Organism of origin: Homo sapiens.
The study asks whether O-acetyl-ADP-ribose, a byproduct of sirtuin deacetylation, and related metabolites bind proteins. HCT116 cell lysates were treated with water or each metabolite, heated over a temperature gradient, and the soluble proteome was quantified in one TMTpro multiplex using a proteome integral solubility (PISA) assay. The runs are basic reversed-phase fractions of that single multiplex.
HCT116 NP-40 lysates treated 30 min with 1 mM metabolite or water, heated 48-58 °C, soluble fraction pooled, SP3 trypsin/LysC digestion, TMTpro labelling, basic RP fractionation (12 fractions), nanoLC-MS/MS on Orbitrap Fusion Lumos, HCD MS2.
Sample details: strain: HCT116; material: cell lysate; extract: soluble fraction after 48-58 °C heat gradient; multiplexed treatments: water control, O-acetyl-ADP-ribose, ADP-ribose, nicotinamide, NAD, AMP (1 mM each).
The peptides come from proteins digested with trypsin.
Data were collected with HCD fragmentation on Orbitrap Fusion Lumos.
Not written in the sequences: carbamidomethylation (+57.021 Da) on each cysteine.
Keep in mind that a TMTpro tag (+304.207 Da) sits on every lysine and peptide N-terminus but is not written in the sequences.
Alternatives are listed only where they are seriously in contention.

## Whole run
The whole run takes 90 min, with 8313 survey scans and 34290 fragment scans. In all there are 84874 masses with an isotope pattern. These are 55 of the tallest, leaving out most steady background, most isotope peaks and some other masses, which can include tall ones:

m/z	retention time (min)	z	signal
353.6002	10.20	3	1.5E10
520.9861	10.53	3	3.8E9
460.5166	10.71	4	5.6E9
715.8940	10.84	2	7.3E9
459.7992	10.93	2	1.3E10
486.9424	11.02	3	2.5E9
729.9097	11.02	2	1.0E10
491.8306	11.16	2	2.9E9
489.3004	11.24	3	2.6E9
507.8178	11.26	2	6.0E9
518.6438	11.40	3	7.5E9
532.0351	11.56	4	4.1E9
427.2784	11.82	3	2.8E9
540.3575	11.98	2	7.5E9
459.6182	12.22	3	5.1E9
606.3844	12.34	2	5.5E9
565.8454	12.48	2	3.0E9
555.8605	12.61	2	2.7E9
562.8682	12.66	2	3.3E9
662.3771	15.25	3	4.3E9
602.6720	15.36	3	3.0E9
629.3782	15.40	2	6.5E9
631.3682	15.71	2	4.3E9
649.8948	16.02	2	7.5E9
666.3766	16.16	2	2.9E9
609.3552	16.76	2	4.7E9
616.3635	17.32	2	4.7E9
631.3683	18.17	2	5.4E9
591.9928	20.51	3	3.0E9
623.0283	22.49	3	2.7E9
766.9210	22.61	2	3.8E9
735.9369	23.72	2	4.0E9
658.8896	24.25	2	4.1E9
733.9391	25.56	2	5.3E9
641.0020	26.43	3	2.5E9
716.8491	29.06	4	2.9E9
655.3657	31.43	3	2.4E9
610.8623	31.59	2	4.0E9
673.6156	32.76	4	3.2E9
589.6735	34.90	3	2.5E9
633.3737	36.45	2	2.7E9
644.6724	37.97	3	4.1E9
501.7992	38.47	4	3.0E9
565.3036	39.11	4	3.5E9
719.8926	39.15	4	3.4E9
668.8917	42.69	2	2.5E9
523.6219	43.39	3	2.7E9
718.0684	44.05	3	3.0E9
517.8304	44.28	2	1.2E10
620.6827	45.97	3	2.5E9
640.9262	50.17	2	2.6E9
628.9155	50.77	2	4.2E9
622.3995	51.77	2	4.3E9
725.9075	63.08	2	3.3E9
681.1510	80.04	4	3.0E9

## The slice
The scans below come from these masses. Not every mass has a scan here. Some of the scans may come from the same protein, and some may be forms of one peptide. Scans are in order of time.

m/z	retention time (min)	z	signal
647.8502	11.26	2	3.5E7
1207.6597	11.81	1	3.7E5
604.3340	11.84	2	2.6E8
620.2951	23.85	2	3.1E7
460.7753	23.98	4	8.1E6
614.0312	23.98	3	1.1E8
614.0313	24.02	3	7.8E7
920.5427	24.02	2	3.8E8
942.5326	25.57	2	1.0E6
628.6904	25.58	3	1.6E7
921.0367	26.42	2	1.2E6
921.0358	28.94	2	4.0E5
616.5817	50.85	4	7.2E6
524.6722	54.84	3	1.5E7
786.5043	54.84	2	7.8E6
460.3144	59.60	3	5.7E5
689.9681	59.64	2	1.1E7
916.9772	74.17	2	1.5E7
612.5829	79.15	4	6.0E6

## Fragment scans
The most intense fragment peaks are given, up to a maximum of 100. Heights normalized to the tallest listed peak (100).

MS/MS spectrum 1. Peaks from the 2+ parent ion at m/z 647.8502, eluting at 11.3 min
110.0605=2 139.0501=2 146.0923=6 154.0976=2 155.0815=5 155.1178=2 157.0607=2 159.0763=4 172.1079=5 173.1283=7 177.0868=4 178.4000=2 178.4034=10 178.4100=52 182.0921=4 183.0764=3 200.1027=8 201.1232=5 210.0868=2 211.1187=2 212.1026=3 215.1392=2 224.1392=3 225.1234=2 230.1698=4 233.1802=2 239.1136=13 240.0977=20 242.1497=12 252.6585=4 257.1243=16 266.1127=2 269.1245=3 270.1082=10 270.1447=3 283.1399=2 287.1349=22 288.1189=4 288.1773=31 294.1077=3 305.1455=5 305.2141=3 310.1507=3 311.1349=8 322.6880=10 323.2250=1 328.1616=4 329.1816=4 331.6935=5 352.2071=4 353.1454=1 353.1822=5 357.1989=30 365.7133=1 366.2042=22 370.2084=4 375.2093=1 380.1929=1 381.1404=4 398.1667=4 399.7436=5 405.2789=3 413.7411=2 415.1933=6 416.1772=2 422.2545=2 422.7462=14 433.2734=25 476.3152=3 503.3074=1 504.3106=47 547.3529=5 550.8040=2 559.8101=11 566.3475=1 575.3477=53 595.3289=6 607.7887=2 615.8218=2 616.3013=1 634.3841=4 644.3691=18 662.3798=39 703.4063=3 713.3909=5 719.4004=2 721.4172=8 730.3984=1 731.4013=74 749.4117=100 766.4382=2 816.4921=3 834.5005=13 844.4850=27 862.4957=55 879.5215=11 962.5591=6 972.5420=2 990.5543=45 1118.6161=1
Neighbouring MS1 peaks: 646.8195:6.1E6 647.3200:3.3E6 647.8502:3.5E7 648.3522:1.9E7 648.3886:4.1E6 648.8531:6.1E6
Leading candidate: QAASSLQQAS 0.99
Protein: Stress-70 protein, mitochondrial (HSPA9, P38646)
Fragment ions:
b5 749.4117
b5-H2O 731.4013
b6 862.4957
b3 575.3477
b2 504.3106
b7 990.5543
b4 662.3798
b6-H2O 844.4850
b1 433.2734
y3-H2O 287.1349
b4-H2O 644.3691
int. QQ 257.1243
a6 834.5005
int. LQ 242.1497
int. QA 200.1027
a5 721.4172
int. SL-CO 173.1283
y4-H2O 415.1933
a7 962.5591
y3 305.1455
a3 547.3529
int. QA-CO 172.1079
int. SL 201.1232
y3-NH3 288.1189
int. SLQ 329.1816
int. QQA 328.1616
y2-H2O 159.0763
y2 177.0868
a4 634.3841
int. LQQ 370.2084
a2 476.3152
tag ion 305.2141
a1 405.2789
b7-H2O 972.5420
y4-NH3 416.1772
b8 1118.6161

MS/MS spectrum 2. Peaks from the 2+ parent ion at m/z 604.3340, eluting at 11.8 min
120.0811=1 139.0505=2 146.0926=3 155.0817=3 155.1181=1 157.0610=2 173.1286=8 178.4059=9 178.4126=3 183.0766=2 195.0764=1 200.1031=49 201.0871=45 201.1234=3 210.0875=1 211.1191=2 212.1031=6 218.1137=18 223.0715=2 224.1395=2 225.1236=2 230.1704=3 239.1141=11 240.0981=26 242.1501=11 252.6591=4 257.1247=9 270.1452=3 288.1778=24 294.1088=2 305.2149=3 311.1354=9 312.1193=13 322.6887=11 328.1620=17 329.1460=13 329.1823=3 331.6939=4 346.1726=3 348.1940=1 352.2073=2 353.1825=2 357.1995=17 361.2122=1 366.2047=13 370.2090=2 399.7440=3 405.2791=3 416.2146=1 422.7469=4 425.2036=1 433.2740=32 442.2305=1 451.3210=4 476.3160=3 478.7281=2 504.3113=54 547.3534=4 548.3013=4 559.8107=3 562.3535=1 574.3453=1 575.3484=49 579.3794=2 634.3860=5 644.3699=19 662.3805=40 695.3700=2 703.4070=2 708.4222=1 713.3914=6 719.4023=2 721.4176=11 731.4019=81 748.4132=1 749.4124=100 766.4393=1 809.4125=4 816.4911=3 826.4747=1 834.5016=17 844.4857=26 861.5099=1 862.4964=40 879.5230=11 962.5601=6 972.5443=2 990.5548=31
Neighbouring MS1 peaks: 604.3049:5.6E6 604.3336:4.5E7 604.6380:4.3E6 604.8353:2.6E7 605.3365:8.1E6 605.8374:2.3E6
Against scan 1, the neutral mass is about 87.03 Da lighter. Shared peaks include scan 1's b1, b2, b3, b4, b5, b6 and b7. Moved by the same mass: scan 1's y3 to 218.1137 (y2 here).
Leading candidate: QAASSLQQA 0.99
Protein: Stress-70 protein, mitochondrial (HSPA9, P38646)
Fragment ions:
b5 749.4124
b5-H2O 731.4019
b2 504.3113
y2-H2O 200.1031
b3 575.3484
y2-NH3 201.0871
b6 862.4964
b4 662.3805
b1 433.2740
b7 990.5548
b6-H2O 844.4857
b4-H2O 644.3699
y2 218.1137
a6 834.5016
y3-H2O 328.1620
y3-NH3 329.1460
a5 721.4176
int. LQ 242.1501
int. QQ 257.1247
int. SL-CO 173.1286
a7 962.5601
a4 634.3860
a3 547.3534
int. SL 201.1234
a1 405.2791
y3 346.1726
tag ion 305.2149
int. SLQ 329.1823
a2 476.3160
b7-H2O 972.5443
int. LQQ 370.2090
y4-NH3 442.2305
int. SSLQ 416.2146

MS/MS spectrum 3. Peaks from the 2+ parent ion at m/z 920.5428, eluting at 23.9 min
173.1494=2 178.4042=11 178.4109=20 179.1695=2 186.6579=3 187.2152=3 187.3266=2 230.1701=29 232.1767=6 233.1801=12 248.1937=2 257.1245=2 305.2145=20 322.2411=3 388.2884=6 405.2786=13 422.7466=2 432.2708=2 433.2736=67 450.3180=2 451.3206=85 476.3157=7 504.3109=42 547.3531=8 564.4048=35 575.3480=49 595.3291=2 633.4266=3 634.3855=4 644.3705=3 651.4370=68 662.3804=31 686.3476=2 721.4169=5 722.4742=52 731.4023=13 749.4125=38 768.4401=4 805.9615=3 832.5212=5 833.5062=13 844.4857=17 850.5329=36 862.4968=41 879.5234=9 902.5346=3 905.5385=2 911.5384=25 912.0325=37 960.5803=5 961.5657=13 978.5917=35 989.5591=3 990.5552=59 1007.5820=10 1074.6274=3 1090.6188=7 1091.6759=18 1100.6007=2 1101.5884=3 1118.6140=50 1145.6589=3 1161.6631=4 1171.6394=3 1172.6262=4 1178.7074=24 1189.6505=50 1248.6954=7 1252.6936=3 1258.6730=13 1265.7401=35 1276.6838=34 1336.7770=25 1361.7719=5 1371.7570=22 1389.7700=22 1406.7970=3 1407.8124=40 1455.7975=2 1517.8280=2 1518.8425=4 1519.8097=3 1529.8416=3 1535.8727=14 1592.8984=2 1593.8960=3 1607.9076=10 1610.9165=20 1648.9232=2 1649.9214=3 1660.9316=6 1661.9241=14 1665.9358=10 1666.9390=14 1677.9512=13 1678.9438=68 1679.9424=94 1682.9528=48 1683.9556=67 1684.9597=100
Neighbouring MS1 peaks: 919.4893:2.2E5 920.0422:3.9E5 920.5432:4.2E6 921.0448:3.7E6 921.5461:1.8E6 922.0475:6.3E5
Relative to scan 1, the neutral mass is about 545.39 Da heavier. Shared peaks include that scan's b1, b2, b3, b4, b5, b6, b7 and b8. Shifted by that mass: that scan's y2 to 722.4742 (y4 here), y3 to 850.5329 (y5 here).
Leading candidate: QAASSLQQASLK 0.99
Protein: Stress-70 protein, mitochondrial (HSPA9, P38646)
Fragment ions:
y1 451.3206
y3 651.4370
b1 433.2736
b7 990.5552
y4 722.4742
b8 1118.6140
b9 1189.6505
b3 575.3480
b2 504.3109
b6 862.4968
y11 1407.8124
b5 749.4125
parent-NH3^2 912.0325
y5 850.5329
y2 564.4048
y6 978.5917
y9 1265.7401
b10 1276.6838
b4 662.3804
parent-H2O^2 911.5384
y10 1336.7770
y8 1178.7074
b11-H2O 1371.7570
b11 1389.7700
tag ion 305.2145
y7 1091.6759
b6-H2O 844.4857
b10-H2O 1258.6730
y6-NH3 961.5657
a1 405.2786
b5-H2O 731.4023
y5-NH3 833.5062
a3 547.3531
a8 1090.6188
a2 476.3157
a10 1248.6954
a11 1361.7719
a5 721.4169
y6-H2O 960.5803
y5-H2O 832.5212
a9 1161.6631
b9-NH3 1172.6262
a4 634.3855
b8-NH3 1101.5884
b4-H2O 644.3705
y3-H2O 633.4266
b9-H2O 1171.6394
int. QQ 257.1245
b8-H2O 1100.6007

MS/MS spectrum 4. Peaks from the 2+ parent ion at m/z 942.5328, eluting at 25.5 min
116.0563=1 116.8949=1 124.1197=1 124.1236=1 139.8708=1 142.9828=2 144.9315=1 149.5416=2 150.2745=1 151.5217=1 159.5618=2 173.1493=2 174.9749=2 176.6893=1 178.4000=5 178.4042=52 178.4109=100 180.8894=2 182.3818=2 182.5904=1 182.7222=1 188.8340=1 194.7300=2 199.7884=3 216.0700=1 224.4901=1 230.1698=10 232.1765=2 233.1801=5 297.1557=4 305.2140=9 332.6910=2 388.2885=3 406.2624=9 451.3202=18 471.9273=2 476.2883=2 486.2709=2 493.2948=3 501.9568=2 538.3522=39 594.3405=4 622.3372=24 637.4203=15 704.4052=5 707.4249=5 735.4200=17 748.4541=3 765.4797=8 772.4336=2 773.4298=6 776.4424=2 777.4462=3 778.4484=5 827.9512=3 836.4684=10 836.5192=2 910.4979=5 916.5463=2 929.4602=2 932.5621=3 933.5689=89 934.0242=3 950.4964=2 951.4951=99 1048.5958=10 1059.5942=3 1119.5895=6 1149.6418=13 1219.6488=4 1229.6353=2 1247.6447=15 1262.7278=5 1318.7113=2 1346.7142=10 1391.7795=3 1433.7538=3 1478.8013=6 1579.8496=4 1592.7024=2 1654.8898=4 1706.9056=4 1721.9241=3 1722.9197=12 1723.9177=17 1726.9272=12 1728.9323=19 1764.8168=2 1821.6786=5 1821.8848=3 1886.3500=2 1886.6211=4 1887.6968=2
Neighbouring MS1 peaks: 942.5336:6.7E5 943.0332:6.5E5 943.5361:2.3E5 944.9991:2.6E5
Leading candidate: TSEITDPAQVSK 0.99
Protein: PDZ domain-containing protein 8 (PDZD8, Q8NEN9)
Fragment ions:
b6 951.4951
y6 933.5689
y2 538.3522
b3 622.3372
y1 451.3202
b4 735.4200
y3 637.4203
b9 1247.6447
y8 1149.6418
b10 1346.7142
b5 836.4684
y7 1048.5958
b1 406.2624
tag ion 305.2140
y4 765.4797
y11 1478.8013
b8 1119.5895
a4 707.4249
y9 1262.7278
a9 1219.6488
int. PAQ 297.1557
a3 594.3405
b2 493.2948
parent-NH3^2 934.0242
b11 1433.7538
y10 1391.7795
y4-NH3 748.4541
y5 836.5192
y6-NH3 916.5463
a10 1318.7113
b9-H2O 1229.6353

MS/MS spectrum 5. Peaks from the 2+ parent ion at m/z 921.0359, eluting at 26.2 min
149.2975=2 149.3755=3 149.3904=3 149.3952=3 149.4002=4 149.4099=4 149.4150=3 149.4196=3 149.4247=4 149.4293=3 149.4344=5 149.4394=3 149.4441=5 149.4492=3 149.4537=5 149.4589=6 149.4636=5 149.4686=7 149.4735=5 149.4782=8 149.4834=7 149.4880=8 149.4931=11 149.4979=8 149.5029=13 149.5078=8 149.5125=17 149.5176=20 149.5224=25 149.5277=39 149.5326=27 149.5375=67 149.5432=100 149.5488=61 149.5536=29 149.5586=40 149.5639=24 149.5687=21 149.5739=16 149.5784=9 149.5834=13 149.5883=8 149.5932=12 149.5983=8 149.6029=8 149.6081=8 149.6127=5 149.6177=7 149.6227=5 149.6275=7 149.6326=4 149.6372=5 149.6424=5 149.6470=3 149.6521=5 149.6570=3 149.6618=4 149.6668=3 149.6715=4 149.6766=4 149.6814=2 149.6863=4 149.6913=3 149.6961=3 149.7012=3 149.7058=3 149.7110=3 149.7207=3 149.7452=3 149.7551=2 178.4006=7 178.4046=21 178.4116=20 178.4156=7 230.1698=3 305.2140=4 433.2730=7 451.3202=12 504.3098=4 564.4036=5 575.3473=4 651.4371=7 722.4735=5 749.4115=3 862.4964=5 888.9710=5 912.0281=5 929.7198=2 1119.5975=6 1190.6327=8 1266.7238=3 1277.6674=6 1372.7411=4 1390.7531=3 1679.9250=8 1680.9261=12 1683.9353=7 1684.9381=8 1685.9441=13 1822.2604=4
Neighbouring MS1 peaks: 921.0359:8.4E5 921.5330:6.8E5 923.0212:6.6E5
Relative to scan 3, this peptide measures about 0.99 Da heavier. Recurring here: scan 3's b2, b3, b5, b6, y1, y2, y3 and y4. Shifted by that mass: scan 3's b8 to 1119.5975, b9 to 1190.6327, b10 to 1277.6674, b11 to 1390.7531, y9 to 1266.7238.
Leading candidate: QAASSLQQ(+0.98)ASLK 0.55; or QAASSLQ(+0.98)QASLK 0.35
Protein: Stress-70 protein, mitochondrial (HSPA9, P38646)
Fragment ions, assuming the first:
y1 451.3202
b9 1190.6327
b1 433.2730
y3 651.4371
b10 1277.6674
b8 1119.5975
y2 564.4036
b6 862.4964
y4 722.4735
parent-H2O^2 912.0281
b3 575.3473
b2 504.3098
b11-H2O 1372.7411
tag ion 305.2140
b5 749.4115
y9 1266.7238
b11 1390.7531

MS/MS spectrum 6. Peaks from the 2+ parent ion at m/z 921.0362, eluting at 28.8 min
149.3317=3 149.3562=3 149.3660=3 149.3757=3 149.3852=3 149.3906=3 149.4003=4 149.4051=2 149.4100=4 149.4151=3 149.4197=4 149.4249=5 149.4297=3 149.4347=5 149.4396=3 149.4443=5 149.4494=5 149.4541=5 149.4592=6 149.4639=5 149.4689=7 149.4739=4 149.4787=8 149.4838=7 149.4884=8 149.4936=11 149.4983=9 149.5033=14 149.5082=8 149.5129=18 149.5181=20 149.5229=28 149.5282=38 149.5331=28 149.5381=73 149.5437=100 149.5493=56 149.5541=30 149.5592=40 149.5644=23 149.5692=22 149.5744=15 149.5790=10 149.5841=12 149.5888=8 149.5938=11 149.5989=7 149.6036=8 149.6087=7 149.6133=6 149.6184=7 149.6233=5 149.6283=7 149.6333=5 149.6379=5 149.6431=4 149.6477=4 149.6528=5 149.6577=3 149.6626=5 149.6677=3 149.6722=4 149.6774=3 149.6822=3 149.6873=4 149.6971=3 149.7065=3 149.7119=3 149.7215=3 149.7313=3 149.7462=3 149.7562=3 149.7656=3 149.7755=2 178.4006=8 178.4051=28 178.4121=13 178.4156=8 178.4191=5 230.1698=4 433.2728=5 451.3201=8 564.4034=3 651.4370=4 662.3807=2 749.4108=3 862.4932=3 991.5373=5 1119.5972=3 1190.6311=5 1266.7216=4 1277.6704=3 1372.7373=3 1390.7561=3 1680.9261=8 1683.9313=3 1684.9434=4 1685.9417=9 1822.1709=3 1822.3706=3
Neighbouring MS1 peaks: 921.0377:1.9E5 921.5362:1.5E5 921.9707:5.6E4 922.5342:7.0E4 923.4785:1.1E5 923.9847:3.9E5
Relative to scan 3, the neutral mass is about 0.99 Da heavier. Shared peaks include that scan's b1, b4, b5, b6, y1, y2 and y3. Moved by the same mass: that scan's b7 to 991.5373, b8 to 1119.5972, b9 to 1190.6311, b10 to 1277.6704, b11 to 1390.7561.
Leading candidate: QAASSLQ(+0.98)QASLK 0.90
Protein: Stress-70 protein, mitochondrial (HSPA9, P38646)
Fragment ions:
y1 451.3201
b1 433.2728
b7 991.5373
b9 1190.6311
y3 651.4370
y9 1266.7216
b8 1119.5972
y2 564.4034
b10 1277.6704
b11 1390.7561
b6 862.4932
b11-H2O 1372.7373
b5 749.4108
b4 662.3807

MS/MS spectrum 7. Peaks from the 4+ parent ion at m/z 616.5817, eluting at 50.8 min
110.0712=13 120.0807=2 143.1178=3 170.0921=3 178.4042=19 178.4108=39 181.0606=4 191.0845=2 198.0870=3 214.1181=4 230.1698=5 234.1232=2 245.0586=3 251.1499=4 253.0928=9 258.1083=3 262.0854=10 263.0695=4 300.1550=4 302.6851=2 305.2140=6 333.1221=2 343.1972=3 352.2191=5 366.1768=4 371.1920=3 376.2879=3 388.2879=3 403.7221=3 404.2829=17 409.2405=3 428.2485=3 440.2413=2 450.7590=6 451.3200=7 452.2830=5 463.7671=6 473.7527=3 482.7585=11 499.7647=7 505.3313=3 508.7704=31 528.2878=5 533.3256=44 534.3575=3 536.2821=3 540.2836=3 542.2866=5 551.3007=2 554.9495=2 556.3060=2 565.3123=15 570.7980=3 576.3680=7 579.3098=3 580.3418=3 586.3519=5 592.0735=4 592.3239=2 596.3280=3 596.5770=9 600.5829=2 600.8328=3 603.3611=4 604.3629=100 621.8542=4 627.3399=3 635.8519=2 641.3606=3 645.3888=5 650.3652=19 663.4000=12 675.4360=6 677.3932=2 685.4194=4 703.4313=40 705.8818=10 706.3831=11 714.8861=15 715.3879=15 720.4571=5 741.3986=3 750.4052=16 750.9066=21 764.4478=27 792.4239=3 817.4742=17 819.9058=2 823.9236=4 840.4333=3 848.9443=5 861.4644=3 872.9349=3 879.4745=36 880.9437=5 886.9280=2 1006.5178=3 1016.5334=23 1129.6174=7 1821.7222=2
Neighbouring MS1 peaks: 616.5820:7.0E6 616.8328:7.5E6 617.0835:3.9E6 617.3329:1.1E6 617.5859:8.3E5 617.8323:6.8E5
Leading candidate: VEAVNM(+15.99)AEGIIHDTET(-18.01)K 0.70; or VEAVNM(+15.99)AEGIIHDTE(-18.01)TK 0.20
Protein: Stress-70 protein, mitochondrial (HSPA9, P38646)
Fragment ions, assuming the first:
b3 604.3629
b2 533.3256
b4 703.4313
y5 879.4745
y6^2 508.7704
y4 764.4478
y6 1016.5334
y11^2 M+1 750.9066
y9^2 650.3652
b5 817.4742
b1 404.2829
y11^2 750.4052
y7^2 565.3123
y10^2 M+1 715.3879
y10^2 714.8861
Imm-H 110.0712
y3 663.4000
y10-H2O^2 M+1 706.3831
int. NM(+15.99) 262.0854
y10-H2O^2 705.8818
int. HD 253.0928
a3 576.3680
y6-H2O^2 499.7647
y7 1129.6174
y1 451.3200
a4 675.4360
tag ion 305.2140
y13^2 880.9437
y13-CH4SO^2 848.9443
y3-H2O 645.3888
b3-H2O 586.3519
y8^2 621.8542
int. IHD 366.1768
y12^2 823.9236
int. IH 251.1499
b4-H2O 685.4194
int. EAV 300.1550
int. VN 214.1181
y9-H2O^2 641.3606
y2 534.3575
parent-CH4SO^4 M+1 600.8328
int. AEGI 371.1920
a1 376.2879
y5-H2O 861.4644
y11-H2O^2 741.3986
a2 505.3313
int. AEG 258.1083
y5^2 440.2413
parent-CH4SO^4 600.5829
y7-H2O^2 556.3060
int. NM(+15.99)A 333.1221

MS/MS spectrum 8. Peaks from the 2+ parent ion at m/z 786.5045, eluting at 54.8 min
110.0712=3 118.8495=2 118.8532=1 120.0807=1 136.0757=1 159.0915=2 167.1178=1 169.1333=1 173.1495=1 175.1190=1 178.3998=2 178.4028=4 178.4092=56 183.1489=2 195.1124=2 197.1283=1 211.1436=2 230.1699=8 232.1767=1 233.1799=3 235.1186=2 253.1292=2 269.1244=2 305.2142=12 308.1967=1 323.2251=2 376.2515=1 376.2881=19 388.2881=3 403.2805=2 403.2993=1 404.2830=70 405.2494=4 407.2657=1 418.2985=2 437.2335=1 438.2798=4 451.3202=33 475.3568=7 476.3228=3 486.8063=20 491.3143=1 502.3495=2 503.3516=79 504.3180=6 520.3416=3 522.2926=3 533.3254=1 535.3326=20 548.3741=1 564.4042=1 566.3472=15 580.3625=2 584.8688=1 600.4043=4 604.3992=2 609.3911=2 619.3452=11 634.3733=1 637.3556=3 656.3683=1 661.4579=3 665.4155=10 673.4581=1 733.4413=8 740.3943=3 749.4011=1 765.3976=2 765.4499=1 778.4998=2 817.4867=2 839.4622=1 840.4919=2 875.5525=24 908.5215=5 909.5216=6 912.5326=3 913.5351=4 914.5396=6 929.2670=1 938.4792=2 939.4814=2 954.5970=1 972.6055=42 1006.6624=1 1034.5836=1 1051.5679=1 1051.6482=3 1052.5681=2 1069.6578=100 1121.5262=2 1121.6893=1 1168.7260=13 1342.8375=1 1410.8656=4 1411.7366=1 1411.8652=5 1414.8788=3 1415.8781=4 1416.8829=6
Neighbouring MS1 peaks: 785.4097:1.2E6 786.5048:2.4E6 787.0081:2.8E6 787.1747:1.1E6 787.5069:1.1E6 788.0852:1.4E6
Leading candidate: VVPPPLVDK 0.99
Protein: PDZ domain-containing protein 8 (PDZD8, Q8NEN9)
Fragment ions:
y7 1069.6578
b2 503.3516
b1 404.2830
y6 972.6055
y1 451.3202
y5 875.5525
y6^2 486.8063
y7^2 535.3326
a1 376.2881
y2 566.3472
y8 1168.7260
tag ion 305.2142
int. PPPLVD 619.3452
y3 665.4155
a2 475.3568
int. PPPLV 504.3180
b3 600.4043
int. PPPL 405.2494
y5^2 438.2798
y7-H2O 1051.6482
int. PPLVD 522.2926
y4 778.4998
int. PL-CO 183.1489
int. PP 195.1124
int. PL 211.1436
int. VP 197.1283
int. VP-CO 169.1333
y6-H2O 954.5970
int. PP-CO 167.1178
int. PPLV 407.2657
b8 1121.6893
y8^2 584.8688
int. PPL 308.1967
b7 1006.6624

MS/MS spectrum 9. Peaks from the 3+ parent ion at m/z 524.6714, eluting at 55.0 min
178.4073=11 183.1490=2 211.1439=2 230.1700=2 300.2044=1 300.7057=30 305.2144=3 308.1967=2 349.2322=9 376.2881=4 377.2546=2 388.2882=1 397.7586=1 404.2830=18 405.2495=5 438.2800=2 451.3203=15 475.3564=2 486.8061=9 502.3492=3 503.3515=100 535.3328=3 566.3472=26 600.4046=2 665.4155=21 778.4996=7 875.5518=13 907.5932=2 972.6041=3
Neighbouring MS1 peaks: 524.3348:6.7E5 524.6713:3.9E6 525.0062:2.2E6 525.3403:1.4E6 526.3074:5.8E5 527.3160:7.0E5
Same neutral mass as scan 8, at another charge and at about the same time. Shared peaks include that scan's y2, y3, y4, y5, y5^2, y6, y6^2 and y7^2.
Leading candidate: VVPPPLVDK 0.99
Protein: PDZ domain-containing protein 8 (PDZD8, Q8NEN9)
Fragment ions:
b2 503.3515
y2 566.3472
y3 665.4155
b1 404.2830
y1 451.3203
y5 875.5518
y6^2 486.8061
y4 778.4996
int. PPPL 405.2495
a1 376.2881
y6 972.6041
y7^2 535.3328
tag ion 305.2144
a2 475.3564
y5^2 438.2800
int. PL-CO 183.1490
b6 907.5932
int. PL 211.1439
b3 600.4046
int. PPL 308.1967

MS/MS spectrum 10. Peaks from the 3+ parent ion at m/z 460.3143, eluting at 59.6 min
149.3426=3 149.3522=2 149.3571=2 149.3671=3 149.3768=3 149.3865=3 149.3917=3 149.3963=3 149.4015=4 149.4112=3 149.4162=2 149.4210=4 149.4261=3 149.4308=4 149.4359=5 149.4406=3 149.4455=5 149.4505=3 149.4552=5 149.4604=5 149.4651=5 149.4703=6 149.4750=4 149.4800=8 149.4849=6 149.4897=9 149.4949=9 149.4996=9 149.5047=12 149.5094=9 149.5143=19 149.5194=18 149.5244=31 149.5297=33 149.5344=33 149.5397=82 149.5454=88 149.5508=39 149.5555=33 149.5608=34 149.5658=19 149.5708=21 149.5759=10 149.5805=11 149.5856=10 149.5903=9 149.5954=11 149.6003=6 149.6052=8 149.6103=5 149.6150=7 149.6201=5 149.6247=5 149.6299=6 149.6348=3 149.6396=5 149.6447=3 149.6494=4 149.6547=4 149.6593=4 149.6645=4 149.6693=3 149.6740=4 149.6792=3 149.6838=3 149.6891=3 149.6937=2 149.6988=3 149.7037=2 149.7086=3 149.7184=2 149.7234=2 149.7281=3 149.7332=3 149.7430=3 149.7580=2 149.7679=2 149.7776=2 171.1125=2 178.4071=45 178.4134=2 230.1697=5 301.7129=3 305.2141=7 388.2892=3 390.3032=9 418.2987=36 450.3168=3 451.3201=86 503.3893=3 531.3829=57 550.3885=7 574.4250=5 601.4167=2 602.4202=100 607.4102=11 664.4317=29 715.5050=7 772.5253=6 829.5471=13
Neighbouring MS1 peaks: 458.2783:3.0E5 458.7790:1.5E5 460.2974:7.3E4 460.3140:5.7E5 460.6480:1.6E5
Leading candidate: LIAIGGVK 0.99
Protein: PDZ domain-containing protein 8 (PDZD8, Q8NEN9)
Fragment ions:
b3 602.4202
y1 451.3201
b2 531.3829
b1 418.2987
y4 664.4317
b6 829.5471
y3 607.4102
a1 390.3032
y2 550.3885
tag ion 305.2141
b4 715.5050
b5 772.5253
a3 574.4250
a2 503.3893

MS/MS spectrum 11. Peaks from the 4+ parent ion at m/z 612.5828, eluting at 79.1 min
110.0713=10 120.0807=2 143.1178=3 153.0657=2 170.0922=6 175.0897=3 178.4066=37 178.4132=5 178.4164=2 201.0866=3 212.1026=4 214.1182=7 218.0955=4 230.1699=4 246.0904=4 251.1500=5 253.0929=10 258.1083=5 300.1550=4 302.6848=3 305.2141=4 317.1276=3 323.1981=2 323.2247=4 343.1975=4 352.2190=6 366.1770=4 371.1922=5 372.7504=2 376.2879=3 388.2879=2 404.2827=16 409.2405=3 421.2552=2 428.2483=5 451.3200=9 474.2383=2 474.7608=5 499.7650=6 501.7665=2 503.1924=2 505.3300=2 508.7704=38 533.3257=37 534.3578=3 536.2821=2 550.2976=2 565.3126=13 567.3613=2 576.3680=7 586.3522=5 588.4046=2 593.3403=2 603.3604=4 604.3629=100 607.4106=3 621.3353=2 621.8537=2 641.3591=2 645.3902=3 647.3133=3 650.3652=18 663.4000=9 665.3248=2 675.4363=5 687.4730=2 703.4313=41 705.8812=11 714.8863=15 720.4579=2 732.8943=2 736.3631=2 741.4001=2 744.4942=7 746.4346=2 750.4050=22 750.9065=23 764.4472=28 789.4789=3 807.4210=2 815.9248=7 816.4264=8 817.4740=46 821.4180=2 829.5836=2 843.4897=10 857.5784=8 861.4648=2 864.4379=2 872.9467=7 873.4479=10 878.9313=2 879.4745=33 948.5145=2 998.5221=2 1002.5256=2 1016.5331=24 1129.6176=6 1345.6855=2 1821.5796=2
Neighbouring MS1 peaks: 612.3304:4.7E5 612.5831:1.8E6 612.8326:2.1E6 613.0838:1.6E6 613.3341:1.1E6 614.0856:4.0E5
Leading candidate: VEAVNMAEGIIHDTET(-18.01)K 0.70; or VEAVNMAEGIIHDTE(-18.01)TK 0.20
Protein: Stress-70 protein, mitochondrial (HSPA9, P38646)
Fragment ions, assuming the first:
b3 604.3629
b5 817.4740
b4 703.4313
y6^2 508.7704
b2 533.3257
y5 879.4745
y4 764.4472
y6 1016.5331
y11^2 M+1 750.9065
y11^2 750.4050
y9^2 650.3652
b1 404.2827
y10^2 714.8863
y7^2 565.3126
y10-H2O^2 705.8812
int. HD 253.0929
y13^2 M+1 873.4479
Imm-H 110.0713
y3 663.4000
y1 451.3200
y12^2 M+1 816.4264
int. VN 214.1182
y13^2 872.9467
y12^2 815.9248
a3 576.3680
y7 1129.6176
y6-H2O^2 499.7650
b3-H2O 586.3522
int. AEGI 371.1922
int. IH 251.1500
int. AEG 258.1083
a4 675.4363
int. NM 246.0904
int. IHD 366.1770
int. NM-CO 218.0955
int. EAV 300.1550
tag ion 305.2141
a1 376.2879
a5 789.4789
int. NMA 317.1276
int. EA 201.0866
y3-H2O 645.3902
y2 534.3578
b6 948.5145
int. GIIH 421.2552
y5-H2O 861.4648
y11-H2O^2 741.4001
y13-NH3^2 864.4379
a2 505.3300
y6-H2O 998.5221
b7-NH3 1002.5256
y3-H2O^2 323.1981
y8^2 621.8537
y9-H2O^2 641.3591
y4-H2O 746.4346

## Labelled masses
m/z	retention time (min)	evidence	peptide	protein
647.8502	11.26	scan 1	QAASSLQQAS	HSPA9
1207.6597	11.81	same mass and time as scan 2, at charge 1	QAASSLQQA	HSPA9
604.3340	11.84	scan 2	QAASSLQQA	HSPA9
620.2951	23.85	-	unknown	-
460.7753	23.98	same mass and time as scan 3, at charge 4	QAASSLQQASLK	HSPA9
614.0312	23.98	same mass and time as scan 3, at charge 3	QAASSLQQASLK	HSPA9
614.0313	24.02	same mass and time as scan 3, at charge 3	QAASSLQQASLK	HSPA9
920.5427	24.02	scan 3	QAASSLQQASLK	HSPA9
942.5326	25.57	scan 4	TSEITDPAQVSK	PDZD8
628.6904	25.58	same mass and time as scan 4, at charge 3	TSEITDPAQVSK	PDZD8
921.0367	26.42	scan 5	QAASSLQQ(+0.98)ASLK (site uncertain)	HSPA9
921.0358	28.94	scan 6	QAASSLQ(+0.98)QASLK	HSPA9
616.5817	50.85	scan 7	VEAVNM(+15.99)AEGIIHDTET(-18.01)K (site uncertain)	HSPA9
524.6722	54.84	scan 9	VVPPPLVDK	PDZD8
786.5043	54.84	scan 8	VVPPPLVDK	PDZD8
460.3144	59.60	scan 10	LIAIGGVK	PDZD8
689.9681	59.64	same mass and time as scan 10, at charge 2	LIAIGGVK	PDZD8
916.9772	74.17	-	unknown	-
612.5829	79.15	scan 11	VEAVNMAEGIIHDTET(-18.01)K (site uncertain)	HSPA9

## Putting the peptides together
- Scans 1, 2, 3, 5, 6, 7 and 11: 4 peptides of Stress-70 protein, mitochondrial (HSPA9, P38646). These scans cover residues 579-595 and 635-646 of its 679 residues.
- Scans 4, 8, 9 and 10: 3 peptides of PDZ domain-containing protein 8 (PDZD8, Q8NEN9). These scans cover residues 416-423, 569-580 and 622-630 of its 1154 residues.